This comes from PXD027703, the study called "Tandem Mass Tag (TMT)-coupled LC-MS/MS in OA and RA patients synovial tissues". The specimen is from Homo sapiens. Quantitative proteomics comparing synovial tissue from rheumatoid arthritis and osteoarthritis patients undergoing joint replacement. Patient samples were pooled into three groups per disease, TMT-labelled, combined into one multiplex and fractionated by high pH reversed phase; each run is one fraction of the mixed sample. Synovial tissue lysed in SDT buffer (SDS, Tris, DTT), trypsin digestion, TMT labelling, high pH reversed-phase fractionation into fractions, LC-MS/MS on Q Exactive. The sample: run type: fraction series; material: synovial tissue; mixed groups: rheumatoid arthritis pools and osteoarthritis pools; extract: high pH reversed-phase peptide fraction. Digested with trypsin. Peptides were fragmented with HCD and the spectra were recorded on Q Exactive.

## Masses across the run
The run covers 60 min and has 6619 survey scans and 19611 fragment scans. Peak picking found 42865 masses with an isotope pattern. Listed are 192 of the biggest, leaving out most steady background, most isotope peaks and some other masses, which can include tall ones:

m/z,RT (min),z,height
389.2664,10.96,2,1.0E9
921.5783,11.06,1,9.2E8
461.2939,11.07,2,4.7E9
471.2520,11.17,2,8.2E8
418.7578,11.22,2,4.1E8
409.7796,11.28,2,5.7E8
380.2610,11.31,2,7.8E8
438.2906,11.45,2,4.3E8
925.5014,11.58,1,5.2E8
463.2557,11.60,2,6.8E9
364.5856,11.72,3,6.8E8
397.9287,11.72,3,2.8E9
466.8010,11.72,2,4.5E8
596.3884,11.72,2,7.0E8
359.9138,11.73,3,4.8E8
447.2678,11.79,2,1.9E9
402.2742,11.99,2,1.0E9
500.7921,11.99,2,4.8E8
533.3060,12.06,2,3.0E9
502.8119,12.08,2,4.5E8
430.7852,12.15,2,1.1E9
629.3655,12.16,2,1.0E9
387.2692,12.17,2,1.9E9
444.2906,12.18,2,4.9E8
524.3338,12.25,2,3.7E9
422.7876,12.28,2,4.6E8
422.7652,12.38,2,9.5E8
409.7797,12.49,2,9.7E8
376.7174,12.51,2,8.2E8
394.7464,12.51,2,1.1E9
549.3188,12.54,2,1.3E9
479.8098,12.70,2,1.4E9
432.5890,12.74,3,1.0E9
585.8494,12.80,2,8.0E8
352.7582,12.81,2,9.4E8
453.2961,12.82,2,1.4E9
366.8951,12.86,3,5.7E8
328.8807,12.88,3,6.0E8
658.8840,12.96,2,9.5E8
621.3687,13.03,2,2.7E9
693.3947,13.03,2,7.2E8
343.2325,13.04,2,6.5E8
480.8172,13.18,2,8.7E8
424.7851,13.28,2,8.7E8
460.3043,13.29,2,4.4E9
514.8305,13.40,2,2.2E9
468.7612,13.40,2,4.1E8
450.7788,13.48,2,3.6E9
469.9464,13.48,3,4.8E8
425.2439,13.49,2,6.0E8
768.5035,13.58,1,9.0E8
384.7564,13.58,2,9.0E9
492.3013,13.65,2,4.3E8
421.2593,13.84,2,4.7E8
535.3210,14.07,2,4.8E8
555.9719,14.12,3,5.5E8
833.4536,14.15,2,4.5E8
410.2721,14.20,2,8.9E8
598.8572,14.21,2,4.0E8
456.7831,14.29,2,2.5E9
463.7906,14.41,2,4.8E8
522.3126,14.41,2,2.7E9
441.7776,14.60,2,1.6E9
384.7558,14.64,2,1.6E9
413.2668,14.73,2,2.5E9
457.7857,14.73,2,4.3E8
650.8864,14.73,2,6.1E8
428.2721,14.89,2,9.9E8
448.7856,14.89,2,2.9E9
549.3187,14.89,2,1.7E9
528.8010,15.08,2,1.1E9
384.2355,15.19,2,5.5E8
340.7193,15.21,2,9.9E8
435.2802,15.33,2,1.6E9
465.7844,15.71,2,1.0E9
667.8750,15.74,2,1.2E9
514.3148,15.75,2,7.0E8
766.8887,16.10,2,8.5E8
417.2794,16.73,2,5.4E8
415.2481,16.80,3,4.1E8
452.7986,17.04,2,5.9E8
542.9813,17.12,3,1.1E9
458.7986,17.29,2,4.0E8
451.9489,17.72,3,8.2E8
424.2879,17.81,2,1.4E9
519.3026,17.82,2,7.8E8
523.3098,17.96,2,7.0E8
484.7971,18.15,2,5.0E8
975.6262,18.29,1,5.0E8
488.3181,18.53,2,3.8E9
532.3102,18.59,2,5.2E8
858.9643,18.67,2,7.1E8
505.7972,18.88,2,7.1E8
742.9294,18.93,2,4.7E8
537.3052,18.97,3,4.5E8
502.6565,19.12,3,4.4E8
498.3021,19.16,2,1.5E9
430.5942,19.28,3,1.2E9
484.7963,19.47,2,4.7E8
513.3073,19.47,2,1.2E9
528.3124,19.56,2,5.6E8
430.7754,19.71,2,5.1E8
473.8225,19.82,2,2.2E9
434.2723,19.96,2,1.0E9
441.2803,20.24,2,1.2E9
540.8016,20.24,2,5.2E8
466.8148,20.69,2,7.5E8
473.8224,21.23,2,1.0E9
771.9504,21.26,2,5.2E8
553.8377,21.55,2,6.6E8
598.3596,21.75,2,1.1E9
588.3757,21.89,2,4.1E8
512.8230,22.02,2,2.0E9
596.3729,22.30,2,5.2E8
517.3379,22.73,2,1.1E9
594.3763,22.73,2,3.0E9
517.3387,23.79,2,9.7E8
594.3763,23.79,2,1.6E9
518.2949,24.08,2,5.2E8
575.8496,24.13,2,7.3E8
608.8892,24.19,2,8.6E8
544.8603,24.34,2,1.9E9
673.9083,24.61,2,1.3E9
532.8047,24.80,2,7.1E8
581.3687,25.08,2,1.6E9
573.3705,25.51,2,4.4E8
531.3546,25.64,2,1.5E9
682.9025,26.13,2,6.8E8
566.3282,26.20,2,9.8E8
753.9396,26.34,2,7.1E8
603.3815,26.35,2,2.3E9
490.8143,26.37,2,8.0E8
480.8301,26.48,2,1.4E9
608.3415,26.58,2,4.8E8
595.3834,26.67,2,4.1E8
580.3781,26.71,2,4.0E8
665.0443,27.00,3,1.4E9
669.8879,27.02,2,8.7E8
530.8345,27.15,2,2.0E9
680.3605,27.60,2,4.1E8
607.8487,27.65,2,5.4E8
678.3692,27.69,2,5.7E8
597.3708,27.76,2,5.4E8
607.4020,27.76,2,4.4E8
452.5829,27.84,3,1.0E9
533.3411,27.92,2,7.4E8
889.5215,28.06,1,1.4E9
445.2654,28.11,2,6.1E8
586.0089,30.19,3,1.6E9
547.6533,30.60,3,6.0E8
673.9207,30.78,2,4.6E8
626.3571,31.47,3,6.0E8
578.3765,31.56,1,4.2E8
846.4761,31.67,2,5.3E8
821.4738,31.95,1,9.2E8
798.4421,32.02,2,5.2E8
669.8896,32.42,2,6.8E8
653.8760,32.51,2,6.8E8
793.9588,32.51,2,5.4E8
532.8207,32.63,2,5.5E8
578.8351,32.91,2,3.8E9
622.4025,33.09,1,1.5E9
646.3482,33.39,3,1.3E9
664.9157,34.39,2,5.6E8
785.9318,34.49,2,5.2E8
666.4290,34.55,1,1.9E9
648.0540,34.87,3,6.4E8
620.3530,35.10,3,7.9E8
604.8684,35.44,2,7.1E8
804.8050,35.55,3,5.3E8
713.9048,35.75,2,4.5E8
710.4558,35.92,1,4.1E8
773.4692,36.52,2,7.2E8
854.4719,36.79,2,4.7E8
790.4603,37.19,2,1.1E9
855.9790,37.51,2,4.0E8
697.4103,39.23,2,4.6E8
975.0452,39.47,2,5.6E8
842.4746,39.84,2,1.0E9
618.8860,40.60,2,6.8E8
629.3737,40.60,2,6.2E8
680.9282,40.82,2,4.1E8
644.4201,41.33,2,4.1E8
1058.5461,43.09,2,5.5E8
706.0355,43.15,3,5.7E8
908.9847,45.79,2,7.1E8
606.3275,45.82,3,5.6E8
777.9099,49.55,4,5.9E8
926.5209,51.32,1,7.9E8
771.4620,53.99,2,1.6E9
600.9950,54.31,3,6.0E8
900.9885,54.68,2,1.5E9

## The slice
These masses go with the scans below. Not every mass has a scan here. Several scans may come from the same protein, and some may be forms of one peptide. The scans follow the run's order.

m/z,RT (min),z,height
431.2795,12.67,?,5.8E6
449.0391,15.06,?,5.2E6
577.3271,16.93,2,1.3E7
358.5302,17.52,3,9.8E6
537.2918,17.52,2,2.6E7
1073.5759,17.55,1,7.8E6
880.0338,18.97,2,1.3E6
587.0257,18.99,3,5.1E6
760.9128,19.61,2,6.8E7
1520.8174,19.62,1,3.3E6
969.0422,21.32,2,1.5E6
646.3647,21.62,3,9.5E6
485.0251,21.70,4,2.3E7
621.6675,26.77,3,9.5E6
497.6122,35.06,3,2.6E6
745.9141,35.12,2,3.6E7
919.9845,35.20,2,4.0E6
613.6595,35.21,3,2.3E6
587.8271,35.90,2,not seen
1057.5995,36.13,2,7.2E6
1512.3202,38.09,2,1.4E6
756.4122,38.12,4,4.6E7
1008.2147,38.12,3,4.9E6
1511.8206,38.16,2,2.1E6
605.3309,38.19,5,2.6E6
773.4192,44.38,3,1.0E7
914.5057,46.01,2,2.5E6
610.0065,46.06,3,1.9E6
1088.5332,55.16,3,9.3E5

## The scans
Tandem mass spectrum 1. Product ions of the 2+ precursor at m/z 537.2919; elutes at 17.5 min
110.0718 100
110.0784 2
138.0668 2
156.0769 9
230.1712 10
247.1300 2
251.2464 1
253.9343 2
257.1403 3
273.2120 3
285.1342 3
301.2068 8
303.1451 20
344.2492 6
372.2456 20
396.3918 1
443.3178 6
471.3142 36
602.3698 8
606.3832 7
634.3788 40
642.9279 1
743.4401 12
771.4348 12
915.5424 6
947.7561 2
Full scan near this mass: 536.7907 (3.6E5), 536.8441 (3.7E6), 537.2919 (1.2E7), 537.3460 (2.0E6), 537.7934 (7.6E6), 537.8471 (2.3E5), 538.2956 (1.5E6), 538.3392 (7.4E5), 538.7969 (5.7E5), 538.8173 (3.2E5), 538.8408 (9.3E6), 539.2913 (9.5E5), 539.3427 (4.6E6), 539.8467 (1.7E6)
Peptide candidates: {"[+229.1629]-AAVYHHF": "probable, 95%"}
From: Complement C3 (C3, P01024)
Annotation: y2 303.1451; b1 301.2068; b2 372.2456; b3 471.3142; b4 634.3788; b5 771.4348; y2-H2O 285.1342; a1 273.2120; a2 344.2492; a3 443.3178; a4 606.3832; a5 743.4401; imm H 110.0718; whole tag 230.1712

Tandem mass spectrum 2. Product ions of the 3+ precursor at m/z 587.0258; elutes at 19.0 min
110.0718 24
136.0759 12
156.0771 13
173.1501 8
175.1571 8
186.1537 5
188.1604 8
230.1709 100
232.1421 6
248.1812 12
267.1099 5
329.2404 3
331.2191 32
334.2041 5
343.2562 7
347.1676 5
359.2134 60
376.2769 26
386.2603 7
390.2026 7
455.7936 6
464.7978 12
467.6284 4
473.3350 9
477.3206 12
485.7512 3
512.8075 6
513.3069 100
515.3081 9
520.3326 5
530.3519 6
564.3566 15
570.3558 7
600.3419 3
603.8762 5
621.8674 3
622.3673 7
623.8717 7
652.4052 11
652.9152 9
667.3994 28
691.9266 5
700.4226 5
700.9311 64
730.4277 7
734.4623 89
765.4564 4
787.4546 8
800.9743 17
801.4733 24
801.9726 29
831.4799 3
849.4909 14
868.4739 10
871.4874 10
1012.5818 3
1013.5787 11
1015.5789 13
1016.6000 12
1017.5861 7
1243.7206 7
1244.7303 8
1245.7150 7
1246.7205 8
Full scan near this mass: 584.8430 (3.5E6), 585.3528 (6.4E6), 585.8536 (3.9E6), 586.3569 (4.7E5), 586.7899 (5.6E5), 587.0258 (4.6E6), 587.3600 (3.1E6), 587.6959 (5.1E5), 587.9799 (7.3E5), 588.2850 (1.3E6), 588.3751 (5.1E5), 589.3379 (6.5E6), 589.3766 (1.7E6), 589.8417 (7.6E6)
Peptide candidates: {"[+229.1629]-EPPK[+229.1629]N[+0.9840]GISTK[+229.1629]": "secure, 99%"}
From: Complement C3 (C3, P01024)
Annotation: y1 376.2769; y2 477.3206; y3 564.3566; y5 734.4623; y6 849.4909; y7²⁺ 603.8762; y8²⁺ 652.4052; y9²⁺ 700.9311; b1 359.2134; b4²⁺ 455.7936; b5²⁺ 513.3069; y6-H2O 831.4799; y9-H2O²⁺ 691.9266; a1 331.2191; int. PPK[+229.1629]N[+0.9840] 667.3994; whole tag 230.1709

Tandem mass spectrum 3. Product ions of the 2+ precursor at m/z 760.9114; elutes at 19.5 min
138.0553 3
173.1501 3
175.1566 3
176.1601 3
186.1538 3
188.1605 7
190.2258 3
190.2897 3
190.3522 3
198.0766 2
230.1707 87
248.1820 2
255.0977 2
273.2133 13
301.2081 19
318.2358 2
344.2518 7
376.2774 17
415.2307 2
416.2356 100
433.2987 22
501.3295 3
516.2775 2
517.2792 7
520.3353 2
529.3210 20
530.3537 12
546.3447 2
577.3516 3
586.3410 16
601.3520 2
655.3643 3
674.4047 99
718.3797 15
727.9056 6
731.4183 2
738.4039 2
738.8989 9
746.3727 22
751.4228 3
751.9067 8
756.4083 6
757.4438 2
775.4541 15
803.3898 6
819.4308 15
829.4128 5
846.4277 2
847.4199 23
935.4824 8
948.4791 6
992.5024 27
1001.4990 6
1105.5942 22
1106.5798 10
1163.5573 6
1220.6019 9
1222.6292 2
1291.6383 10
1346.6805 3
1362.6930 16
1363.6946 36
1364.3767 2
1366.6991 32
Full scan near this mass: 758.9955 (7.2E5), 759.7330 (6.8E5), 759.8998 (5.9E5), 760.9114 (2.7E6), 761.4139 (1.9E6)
Peptide candidates: {"[+229.1629]-ADIGC[+57.0215]TPGSGK[+229.1629]": "secure, 99%"}
From: Complement C3 (C3, P01024)
Annotation: y1 376.2774; y2 433.2987; y3 520.3353; y4 577.3516; y5 674.4047; y6 775.4541; y7 935.4824; y8 992.5024; y9 1105.5942; b1 301.2081; b2 416.2356; b3 529.3210; b4 586.3410; b5 746.3727; b6 847.4199; b8 1001.4990; y6-H2O 757.4438; b6-H2O 829.4128; a1 273.2133; a3 501.3295; a5 718.3797; a6 819.4308; prec-H2O²⁺ 751.9067; whole tag 230.1707

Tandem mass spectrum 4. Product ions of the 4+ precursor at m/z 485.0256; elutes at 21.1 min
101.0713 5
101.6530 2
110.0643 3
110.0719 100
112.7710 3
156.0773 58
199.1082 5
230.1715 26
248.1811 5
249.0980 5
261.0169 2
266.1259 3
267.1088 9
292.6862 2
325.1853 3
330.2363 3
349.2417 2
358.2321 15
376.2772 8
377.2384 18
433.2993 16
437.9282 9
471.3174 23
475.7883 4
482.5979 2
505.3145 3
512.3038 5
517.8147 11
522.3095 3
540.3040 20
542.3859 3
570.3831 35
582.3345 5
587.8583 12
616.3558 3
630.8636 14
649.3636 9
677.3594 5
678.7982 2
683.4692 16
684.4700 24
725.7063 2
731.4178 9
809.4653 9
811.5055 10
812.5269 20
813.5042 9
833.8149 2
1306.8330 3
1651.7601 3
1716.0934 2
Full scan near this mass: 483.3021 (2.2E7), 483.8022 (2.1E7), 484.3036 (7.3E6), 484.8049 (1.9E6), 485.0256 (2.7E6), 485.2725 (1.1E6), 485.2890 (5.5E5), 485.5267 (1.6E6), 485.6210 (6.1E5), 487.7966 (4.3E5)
Peptide candidates: {"[+229.1629]-FYHPEK[+229.1629]EDGK[+229.1629]": "secure, 99%"}
From: Complement C3 (C3, P01024)
Annotation: y1 376.2772; y2 433.2993; y5²⁺ 517.8147; y6²⁺ 582.3345; b1 377.2384; b2 540.3040; b3 677.3594; b6²⁺ 630.8636; a1 349.2417; a2 512.3038; a3 649.3636; int. EK[+229.1629]E 616.3558; imm H 110.0719; whole tag 230.1715

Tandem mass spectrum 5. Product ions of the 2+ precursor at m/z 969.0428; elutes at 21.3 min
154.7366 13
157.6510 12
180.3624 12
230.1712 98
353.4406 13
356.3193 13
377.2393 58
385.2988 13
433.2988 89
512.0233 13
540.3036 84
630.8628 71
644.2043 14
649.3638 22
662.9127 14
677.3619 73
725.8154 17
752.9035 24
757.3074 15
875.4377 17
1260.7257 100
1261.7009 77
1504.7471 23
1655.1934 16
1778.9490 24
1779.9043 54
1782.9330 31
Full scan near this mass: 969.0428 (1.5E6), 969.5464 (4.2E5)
Same neutral mass as scan 4, in a different charge state and at about the same time. Recurring here: that scan's b1, b2, b3, b6²⁺ and y2.
Peptide candidates: {"[+229.1629]-FYHPEK[+229.1629]EDGK[+229.1629]": "secure, 98%"}
From: Complement C3 (C3, P01024)
Annotation: y2 433.2988; b1 377.2393; b2 540.3036; b3 677.3619; b6 1260.7257; b6²⁺ 630.8628; b8²⁺ 752.9035; a3 649.3638; whole tag 230.1712

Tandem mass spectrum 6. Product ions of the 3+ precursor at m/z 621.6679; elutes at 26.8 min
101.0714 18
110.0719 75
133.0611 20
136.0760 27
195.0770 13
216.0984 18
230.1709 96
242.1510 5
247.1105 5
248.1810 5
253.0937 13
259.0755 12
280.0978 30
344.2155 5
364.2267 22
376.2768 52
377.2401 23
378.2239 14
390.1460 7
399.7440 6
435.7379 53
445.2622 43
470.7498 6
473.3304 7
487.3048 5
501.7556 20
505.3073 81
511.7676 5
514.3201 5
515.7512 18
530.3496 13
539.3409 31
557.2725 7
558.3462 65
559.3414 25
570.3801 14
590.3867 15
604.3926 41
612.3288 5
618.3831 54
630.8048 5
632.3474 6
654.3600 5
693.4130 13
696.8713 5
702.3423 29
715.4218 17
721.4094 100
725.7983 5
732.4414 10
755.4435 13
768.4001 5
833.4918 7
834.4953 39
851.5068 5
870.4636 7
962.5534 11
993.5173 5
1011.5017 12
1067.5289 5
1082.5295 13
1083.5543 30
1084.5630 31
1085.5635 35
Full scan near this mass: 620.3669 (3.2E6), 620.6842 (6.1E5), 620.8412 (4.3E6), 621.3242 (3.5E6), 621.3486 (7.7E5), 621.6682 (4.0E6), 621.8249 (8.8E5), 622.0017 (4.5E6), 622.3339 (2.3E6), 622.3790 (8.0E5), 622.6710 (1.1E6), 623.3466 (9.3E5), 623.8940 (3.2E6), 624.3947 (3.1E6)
Peptide candidates: {"[+229.1629]-FQLHDC[+57.0215]TQVEK[+229.1629]": "secure, 99%"}
From: Receptor-type tyrosine-protein phosphatase C (PTPRC, P08575)
Annotation: y1 376.2768; y3 604.3926; y4 732.4414; y5 833.4918; y6 993.5173; b1 377.2401; b2 505.3073; b3 618.3831; b4 755.4435; b4²⁺ 378.2239; b5 870.4636; b5²⁺ 435.7379; b6²⁺ 515.7512; y2-H2O 487.3048; y4-NH3 715.4218; b7-H2O²⁺ 557.2725; a3 590.3867; int. C[+57.0215]TQ 390.1460; imm Q 101.0714; imm H 110.0719; whole tag 230.1709

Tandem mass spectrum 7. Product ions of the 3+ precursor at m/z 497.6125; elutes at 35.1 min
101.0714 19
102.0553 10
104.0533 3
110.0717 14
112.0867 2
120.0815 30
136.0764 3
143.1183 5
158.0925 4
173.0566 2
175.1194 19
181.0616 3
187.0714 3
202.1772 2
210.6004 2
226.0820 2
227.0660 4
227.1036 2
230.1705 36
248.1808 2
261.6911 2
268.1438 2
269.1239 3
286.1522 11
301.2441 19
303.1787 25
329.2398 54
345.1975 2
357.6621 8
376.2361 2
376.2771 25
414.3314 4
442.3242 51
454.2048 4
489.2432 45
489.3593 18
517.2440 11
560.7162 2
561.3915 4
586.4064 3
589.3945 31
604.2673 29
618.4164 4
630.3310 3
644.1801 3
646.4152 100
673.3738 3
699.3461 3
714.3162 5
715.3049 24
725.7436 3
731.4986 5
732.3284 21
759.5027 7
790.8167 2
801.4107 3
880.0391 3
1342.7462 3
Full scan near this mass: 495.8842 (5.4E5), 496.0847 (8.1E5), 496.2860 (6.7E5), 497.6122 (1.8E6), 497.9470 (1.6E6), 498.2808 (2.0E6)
Peptide candidates: {"[+229.1629]-VIFGIQDGEQR": "secure, 99%"}
From: Complement C3 (C3, P01024)
Annotation: y1 175.1194; y2 303.1787; y4 489.2432; y5 604.2673; y6 732.3284; b1 329.2398; b2 442.3242; b3 589.3945; b4 646.4152; b5 759.5027; y1-NH3 158.0925; y2-NH3 286.1522; y6-H2O 714.3162; y6-NH3 715.3049; y6-H2O²⁺ 357.6621; a1 301.2441; a2 414.3314; a4 618.4164; int. DG 173.0566; int. GE 187.0714; imm Q 101.0714; imm E 102.0553; imm R-NH3 112.0867; imm F 120.0815; whole tag 230.1705

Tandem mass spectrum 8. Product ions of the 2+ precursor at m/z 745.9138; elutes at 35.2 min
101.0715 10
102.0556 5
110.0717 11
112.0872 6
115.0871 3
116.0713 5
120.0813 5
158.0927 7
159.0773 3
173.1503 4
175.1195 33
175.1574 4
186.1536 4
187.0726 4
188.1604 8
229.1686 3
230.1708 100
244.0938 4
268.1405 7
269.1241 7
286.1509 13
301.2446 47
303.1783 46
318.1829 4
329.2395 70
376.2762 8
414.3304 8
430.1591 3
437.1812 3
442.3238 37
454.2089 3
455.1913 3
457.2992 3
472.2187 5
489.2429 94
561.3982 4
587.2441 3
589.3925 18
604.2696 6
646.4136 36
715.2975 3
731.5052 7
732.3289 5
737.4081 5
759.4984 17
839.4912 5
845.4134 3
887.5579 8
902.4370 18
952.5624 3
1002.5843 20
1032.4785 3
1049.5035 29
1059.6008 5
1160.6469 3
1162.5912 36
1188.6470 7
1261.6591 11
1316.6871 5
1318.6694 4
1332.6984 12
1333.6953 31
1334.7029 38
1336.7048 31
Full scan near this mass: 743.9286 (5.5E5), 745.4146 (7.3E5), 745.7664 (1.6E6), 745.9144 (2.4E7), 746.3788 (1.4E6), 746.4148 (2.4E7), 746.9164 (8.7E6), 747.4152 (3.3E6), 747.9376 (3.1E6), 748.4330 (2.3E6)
The same neutral mass as scan 7, in a different charge state and at about the same time. The peaks in common include scan 7's b3, b4, b5, y1, y2, y4, y5 and y6.
Peptide candidates: {"[+229.1629]-VIFGIQDGEQR": "secure, 99%"}
From: Complement C3 (C3, P01024)
Annotation: y1 175.1195; y2 303.1783; y4 489.2429; y5 604.2696; y6 732.3289; y7 845.4134; y8 902.4370; y9 1049.5035; y10 1162.5912; b1 329.2395; b2 442.3238; b3 589.3925; b4 646.4136; b5 759.4984; b6 887.5579; b7 1002.5843; b8 1059.6008; b9 1188.6470; y1-NH3 158.0927; y2-NH3 286.1509; y4-NH3 472.2187; y5-NH3 587.2441; y6-NH3 715.2975; y9-NH3 1032.4785; a1 301.2446; a2 414.3304; a3 561.3982; a5 731.5052; a9 1160.6469; int. GE-CO 159.0773; int. GE 187.0726; int. QD 244.0938; int. IFG 318.1829; int. QDGE 430.1591; imm Q 101.0715; imm E 102.0556; imm R-NH3 112.0872; imm F 120.0813; whole tag 230.1708

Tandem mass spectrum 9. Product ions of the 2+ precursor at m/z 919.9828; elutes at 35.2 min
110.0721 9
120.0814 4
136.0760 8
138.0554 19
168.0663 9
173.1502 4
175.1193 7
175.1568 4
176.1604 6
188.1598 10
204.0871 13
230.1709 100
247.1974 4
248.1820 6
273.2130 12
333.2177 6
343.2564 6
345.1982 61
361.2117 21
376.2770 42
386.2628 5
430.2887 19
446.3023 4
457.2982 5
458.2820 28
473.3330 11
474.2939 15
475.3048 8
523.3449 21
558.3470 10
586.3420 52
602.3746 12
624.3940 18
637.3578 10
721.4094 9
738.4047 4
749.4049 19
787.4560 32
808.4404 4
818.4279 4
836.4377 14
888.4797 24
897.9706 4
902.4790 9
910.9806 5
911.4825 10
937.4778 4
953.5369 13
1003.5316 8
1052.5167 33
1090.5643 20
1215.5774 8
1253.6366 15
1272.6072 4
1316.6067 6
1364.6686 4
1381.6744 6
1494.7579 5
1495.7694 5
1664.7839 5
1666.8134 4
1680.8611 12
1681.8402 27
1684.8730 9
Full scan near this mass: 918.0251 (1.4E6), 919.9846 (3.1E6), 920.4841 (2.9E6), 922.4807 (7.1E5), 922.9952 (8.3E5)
Peptide candidates: {"[+229.1629]-DLQYSTDYTFK[+229.1629]": "secure, 99%"}
From: Receptor-type tyrosine-protein phosphatase C (PTPRC, P08575)
Annotation: y1 376.2770; y2 523.3449; y3 624.3940; y4 787.4560; y5 902.4790; y6 1003.5316; y7 1090.5643; y8 1253.6366; y9 1381.6744; y10 1494.7579; b1 345.1982; b2 458.2820; b3 586.3420; b4 749.4049; b5 836.4377; b6 937.4778; b7 1052.5167; b8 1215.5774; y9-NH3 1364.6686; b5-H2O 818.4279; a2 430.2887; a3 558.3470; a4 721.4094; a5 808.4404; prec-H2O²⁺ 910.9806; imm F 120.0814; imm Y 136.0760; whole tag 230.1709; prec-H2O²⁺ 13C 911.4825; y10 13C 1495.7694

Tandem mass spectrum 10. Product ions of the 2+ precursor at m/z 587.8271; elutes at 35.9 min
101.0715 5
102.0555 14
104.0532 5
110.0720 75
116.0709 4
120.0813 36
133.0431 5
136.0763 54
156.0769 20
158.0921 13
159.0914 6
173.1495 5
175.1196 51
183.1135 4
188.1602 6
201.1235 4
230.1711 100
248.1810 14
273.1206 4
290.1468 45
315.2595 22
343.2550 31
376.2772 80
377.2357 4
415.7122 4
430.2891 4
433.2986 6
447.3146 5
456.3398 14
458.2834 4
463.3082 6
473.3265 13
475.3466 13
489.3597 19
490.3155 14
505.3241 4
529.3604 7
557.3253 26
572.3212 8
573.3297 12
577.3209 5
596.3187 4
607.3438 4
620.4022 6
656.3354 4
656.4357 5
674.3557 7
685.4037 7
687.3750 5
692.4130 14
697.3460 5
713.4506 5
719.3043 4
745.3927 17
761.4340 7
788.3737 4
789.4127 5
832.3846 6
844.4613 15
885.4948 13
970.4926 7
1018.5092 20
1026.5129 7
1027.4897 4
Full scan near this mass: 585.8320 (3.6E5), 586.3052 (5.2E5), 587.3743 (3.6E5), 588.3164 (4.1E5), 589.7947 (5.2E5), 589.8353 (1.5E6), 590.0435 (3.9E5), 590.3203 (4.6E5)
Peptide candidates: {"[+229.1629]-LLWAGDDR": "uncertain, 60%"}
From: WD repeat-containing protein 13 (WDR13, Q9H1Z4), if the peptide is right
Annotation: y1 175.1196; y2 290.1468; y6 719.3043; y7 832.3846; b1 343.2550; b2 456.3398; b4 713.4506; b6 885.4948; y1-NH3 158.0921; y2-NH3 273.1206; a1 315.2595; imm W 159.0914; whole tag 230.1711

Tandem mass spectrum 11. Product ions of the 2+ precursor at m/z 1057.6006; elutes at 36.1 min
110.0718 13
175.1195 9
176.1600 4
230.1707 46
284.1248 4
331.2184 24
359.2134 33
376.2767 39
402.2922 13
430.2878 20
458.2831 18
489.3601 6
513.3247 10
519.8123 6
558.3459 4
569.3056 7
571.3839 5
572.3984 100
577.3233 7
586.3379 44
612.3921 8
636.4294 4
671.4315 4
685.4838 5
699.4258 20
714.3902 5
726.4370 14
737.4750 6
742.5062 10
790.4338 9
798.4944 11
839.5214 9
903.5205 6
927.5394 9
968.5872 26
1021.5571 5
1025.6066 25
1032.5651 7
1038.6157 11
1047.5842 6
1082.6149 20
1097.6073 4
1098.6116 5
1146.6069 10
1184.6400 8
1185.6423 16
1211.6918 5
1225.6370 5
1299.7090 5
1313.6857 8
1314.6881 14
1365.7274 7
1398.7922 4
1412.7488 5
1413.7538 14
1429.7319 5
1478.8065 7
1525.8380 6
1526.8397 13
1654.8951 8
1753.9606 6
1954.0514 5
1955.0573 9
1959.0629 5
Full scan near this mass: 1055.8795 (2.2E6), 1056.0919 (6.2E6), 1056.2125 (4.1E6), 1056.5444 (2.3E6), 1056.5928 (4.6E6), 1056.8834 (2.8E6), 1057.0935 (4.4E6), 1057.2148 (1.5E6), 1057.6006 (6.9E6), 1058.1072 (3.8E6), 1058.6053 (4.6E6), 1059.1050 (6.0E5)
Peptide candidates: {"[+229.1629]-TVM[+15.9949]VNIENPEGIPVK[+229.1629]": "secure, 99%"}
From: Complement C3 (C3, P01024)
Annotation: y1 376.2767; y3 572.3984; y4 685.4838; y5 742.5062; y9 1211.6918; b1 331.2184; b2 430.2878; b3 577.3233; b5 790.4338; b6 903.5205; b7 1032.5651; b8 1146.6069; b11 1429.7319; b3-CH4SO 513.3247; b4-CH4SO 612.3921; b5-CH4SO 726.4370; b6-CH4SO 839.5214; b8-CH4SO 1082.6149; b11-CH4SO 1365.7274; b12-CH4SO 1478.8065; a2 402.2922; prec-CH4SO²⁺ 1025.6066; int. PEG 284.1248; whole tag 230.1707

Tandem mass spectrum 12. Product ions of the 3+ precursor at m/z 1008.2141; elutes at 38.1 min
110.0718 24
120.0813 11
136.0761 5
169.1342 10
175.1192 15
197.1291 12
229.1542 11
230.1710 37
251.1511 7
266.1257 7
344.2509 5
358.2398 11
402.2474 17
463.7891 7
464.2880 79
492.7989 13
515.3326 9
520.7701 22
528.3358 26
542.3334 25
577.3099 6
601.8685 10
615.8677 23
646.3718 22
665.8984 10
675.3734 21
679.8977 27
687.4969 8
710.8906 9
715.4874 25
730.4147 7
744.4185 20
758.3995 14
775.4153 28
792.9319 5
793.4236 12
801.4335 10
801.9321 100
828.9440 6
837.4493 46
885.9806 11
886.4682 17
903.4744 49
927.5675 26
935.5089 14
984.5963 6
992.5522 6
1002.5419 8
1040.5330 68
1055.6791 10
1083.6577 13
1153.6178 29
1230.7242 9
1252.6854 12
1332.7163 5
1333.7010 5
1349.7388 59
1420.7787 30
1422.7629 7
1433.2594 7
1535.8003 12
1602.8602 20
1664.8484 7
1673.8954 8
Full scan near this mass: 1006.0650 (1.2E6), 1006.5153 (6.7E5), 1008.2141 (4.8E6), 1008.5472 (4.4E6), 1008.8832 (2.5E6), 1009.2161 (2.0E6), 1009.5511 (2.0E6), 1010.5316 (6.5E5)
Peptide candidates: {"[+229.1629]-QK[+229.1629]PDGVFQEDAPVIHQEMIGGLR": "secure, 99%"}
From: Complement C3 (C3, P01024)
Annotation: y1 175.1192; y4 402.2474; y5 515.3326; y6 646.3718; y7 775.4153; y8 903.4744; y9 1040.5330; y9²⁺ 520.7701; y10 1153.6178; y10²⁺ 577.3099; y11 1252.6854; y12 1349.7388; y12²⁺ 675.3734; y13 1420.7787; y13²⁺ 710.8906; y14 1535.8003; y15 1664.8484; b2 715.4874; b4 927.5675; b4²⁺ 464.2880; b5 984.5963; b5²⁺ 492.7989; b6 1083.6577; b6²⁺ 542.3334; b7 1230.7242; b7²⁺ 615.8677; b8²⁺ 679.8977; b9²⁺ 744.4185; b10 1602.8602; b10²⁺ 801.9321; b11 1673.8954; b11²⁺ 837.4493; b12²⁺ 885.9806; b13²⁺ 935.5089; y12-NH3 1332.7163; b10-H2O²⁺ 792.9319; b10-NH3²⁺ 793.4236; b11-NH3²⁺ 828.9440; a2 687.4969; prec-NH3³⁺ 1002.5419; int. PV-CO 169.1342; int. PV 197.1291; int. IH 251.1511; int. HQ 266.1257; imm H 110.0718; imm F 120.0813; whole tag 230.1710

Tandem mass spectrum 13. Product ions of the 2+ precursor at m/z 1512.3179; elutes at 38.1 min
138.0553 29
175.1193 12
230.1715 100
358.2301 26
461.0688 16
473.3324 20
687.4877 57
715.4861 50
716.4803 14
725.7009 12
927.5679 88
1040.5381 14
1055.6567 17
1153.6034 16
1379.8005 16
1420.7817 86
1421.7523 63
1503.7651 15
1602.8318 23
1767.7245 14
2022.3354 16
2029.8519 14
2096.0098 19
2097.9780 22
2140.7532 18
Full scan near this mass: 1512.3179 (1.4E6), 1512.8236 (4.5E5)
Peptide candidates: {"[+229.1629]-QK[+229.1629]PDGVFQEDAPVIHQEMIGGLR selected as M+1": "probable, 90%"}
From: Complement C3 (C3, P01024)
Annotation: y1 175.1193; y9 1040.5381; y10 1153.6034; y13 1420.7817; b1 358.2301; b2 715.4861; b4 927.5679; b10 1602.8318; a2 687.4877; whole tag 230.1715

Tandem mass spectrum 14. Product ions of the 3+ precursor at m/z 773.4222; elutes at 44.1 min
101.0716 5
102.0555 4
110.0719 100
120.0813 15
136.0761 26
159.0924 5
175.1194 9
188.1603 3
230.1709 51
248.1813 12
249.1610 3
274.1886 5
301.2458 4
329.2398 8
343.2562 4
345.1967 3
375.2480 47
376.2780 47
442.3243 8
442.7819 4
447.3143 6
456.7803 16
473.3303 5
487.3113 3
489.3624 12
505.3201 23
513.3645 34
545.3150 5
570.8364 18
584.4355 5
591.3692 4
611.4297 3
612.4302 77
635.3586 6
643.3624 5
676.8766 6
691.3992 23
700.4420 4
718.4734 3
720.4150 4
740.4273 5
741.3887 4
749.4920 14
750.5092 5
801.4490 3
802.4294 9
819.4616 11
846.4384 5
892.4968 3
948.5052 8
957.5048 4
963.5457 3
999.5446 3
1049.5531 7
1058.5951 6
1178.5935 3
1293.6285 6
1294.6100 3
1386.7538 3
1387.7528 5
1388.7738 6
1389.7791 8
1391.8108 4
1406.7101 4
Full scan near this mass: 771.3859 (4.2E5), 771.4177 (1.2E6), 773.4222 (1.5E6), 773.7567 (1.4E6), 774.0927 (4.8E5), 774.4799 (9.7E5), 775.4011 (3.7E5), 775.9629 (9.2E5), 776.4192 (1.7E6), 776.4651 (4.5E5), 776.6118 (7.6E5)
Peptide candidates: {"[+229.1629]-VIAVHYLDETEQWEK[+229.1629]": "secure, 99%"}
From: Complement C3 (C3, P01024)
Annotation: y1 376.2780; y2 505.3201; y3 691.3992; y4 819.4616; y5 948.5052; y6 1049.5531; y7 1178.5935; y8 1293.6285; y9 1406.7101; b1 329.2398; b2 442.3243; b3 513.3645; b4 612.4302; b5 749.4920; b5²⁺ 375.2480; b6²⁺ 456.7803; b8²⁺ 570.8364; b9²⁺ 635.3586; y2-H2O 487.3113; y4-H2O 801.4490; y4-NH3 802.4294; b10-H2O²⁺ 676.8766; a1 301.2458; a4 584.4355; imm Q 101.0716; imm E 102.0555; imm H 110.0719; imm Y 136.0761; imm W 159.0924; whole tag 230.1709

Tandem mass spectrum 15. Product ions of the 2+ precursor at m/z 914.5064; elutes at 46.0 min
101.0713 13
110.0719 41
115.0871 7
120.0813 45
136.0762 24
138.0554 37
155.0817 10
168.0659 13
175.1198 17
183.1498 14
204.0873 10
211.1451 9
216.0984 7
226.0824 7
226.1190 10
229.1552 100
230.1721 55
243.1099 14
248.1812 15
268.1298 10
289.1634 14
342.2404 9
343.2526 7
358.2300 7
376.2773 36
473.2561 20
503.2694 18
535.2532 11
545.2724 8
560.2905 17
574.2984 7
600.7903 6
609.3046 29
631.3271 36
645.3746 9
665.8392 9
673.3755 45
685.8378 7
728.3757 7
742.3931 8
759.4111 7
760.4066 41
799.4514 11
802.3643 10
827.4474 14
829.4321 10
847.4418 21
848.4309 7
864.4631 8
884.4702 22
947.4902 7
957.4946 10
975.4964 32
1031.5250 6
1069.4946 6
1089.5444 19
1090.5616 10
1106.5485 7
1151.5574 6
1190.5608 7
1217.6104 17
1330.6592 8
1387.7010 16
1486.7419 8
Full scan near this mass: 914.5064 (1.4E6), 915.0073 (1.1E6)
Peptide candidates: {"[+229.1629]-QDSLSSQNQLGVLPL": "secure, 99%"}
From: Complement C3 (C3, P01024)
Annotation: y2 229.1552; y3 342.2404; b1 358.2300; b2 473.2561; b3 560.2905; b4 673.3755; b5 760.4066; b6 847.4418; b7 975.4964; b8 1089.5444; b9 1217.6104; b11 1387.7010; y2-H2O 211.1451; b5-H2O 742.3931; b6-H2O 829.4321; b7-H2O 957.4946; a4 645.3746; imm Q 101.0713; whole tag 230.1721

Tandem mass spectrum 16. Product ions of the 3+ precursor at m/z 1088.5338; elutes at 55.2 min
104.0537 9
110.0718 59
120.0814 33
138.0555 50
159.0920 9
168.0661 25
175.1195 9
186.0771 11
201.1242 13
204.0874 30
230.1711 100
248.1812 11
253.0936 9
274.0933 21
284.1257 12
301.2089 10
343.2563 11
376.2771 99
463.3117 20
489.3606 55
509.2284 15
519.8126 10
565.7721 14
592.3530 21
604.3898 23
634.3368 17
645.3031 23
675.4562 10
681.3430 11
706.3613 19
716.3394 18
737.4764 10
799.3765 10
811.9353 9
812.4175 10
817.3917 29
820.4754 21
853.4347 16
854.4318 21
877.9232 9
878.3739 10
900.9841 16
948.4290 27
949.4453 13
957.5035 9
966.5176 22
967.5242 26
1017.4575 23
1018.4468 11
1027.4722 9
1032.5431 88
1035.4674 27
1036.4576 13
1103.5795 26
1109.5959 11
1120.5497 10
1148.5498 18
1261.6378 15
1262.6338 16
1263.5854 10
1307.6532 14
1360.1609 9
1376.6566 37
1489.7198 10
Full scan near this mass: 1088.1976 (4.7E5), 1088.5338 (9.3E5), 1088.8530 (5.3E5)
Peptide candidates: {"[+229.1629]-GDQDATMSILDISM[+15.9949]MTGFAPDTDDLK[+229.1629] selected as M+1": "uncertain, 55%", "[+229.1629]-GDQDATMSILDISMM[+15.9949]TGFAPDTDDLK[+229.1629] selected as M+1": "uncertain, 45%"}
From: Complement C3 (C3, P01024)
Annotation (best match): y1 376.2771; y2 489.3606; y3 604.3898; y5 820.4754; y7 1032.5431; y8 1103.5795; y10 1307.6532; b4 645.3031; b5 716.3394; b6 817.3917; b7 948.4290; b8 1035.4674; b9 1148.5498; b10 1261.6378; b11 1376.6566; b12 1489.7198; b6-H2O 799.3765; b8-H2O 1017.4575; b8-NH3 1018.4468; a9 1120.5497; int. SI 201.1242; int. APD 284.1257; imm M 104.0537; imm F 120.0814; whole tag 230.1711; b10 13C 1262.6338

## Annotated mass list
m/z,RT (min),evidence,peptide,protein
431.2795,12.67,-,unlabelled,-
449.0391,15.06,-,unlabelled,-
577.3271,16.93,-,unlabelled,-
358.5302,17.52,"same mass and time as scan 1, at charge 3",[+229.1629]-AAVYHHF,C3
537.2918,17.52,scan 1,[+229.1629]-AAVYHHF,C3
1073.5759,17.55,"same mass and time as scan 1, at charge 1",[+229.1629]-AAVYHHF,C3
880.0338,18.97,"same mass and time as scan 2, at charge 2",[+229.1629]-EPPK[+229.1629]N[+0.9840]GISTK[+229.1629],C3
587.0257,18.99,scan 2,[+229.1629]-EPPK[+229.1629]N[+0.9840]GISTK[+229.1629],C3
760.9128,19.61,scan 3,[+229.1629]-ADIGC[+57.0215]TPGSGK[+229.1629],C3
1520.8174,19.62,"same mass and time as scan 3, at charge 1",[+229.1629]-ADIGC[+57.0215]TPGSGK[+229.1629],C3
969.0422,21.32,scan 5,[+229.1629]-FYHPEK[+229.1629]EDGK[+229.1629],C3
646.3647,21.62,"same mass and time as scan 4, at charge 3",[+229.1629]-FYHPEK[+229.1629]EDGK[+229.1629],C3
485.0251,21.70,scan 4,[+229.1629]-FYHPEK[+229.1629]EDGK[+229.1629],C3
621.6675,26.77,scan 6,[+229.1629]-FQLHDC[+57.0215]TQVEK[+229.1629],PTPRC
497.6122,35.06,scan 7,[+229.1629]-VIFGIQDGEQR,C3
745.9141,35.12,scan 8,[+229.1629]-VIFGIQDGEQR,C3
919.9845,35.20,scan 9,[+229.1629]-DLQYSTDYTFK[+229.1629],PTPRC
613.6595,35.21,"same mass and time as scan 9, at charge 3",[+229.1629]-DLQYSTDYTFK[+229.1629],PTPRC
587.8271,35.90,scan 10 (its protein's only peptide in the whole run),[+229.1629]-LLWAGDDR (uncertain),"WDR13, if the peptide is right (rests on one peptide)"
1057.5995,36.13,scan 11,[+229.1629]-TVM[+15.9949]VNIENPEGIPVK[+229.1629],C3
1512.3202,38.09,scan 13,[+229.1629]-QK[+229.1629]PDGVFQEDAPVIHQEMIGGLR selected as M+1,C3
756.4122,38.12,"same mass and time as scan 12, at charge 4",[+229.1629]-QK[+229.1629]PDGVFQEDAPVIHQEMIGGLR,C3
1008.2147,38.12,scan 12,[+229.1629]-QK[+229.1629]PDGVFQEDAPVIHQEMIGGLR,C3
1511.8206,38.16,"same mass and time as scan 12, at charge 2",[+229.1629]-QK[+229.1629]PDGVFQEDAPVIHQEMIGGLR,C3
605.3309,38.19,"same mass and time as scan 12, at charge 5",[+229.1629]-QK[+229.1629]PDGVFQEDAPVIHQEMIGGLR,C3
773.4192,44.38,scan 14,[+229.1629]-VIAVHYLDETEQWEK[+229.1629],C3
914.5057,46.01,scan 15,[+229.1629]-QDSLSSQNQLGVLPL,C3
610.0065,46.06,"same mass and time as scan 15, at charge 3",[+229.1629]-QDSLSSQNQLGVLPL,C3
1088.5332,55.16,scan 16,[+229.1629]-GDQDATMSILDISM[+15.9949]MTGFAPDTDDLK[+229.1629] selected as M+1 (site uncertain),C3

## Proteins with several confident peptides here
- Scans 1, 2, 3, 4, 5, 7, 8, 11, 12, 13, 14, 15 and 16: 10 peptides of Complement C3 (C3, P01024). These scans cover residues 162-191, 271-281, 623-633, 780-789, 914-920, 1022-1036, 1112-1134, 1394-1419 and 1492-1501 of its 1663 residues.
- Scans 6 and 9: 2 peptides of Receptor-type tyrosine-protein phosphatase C (PTPRC, P08575). These scans cover residues 306-316 and 543-553 of its 1306 residues.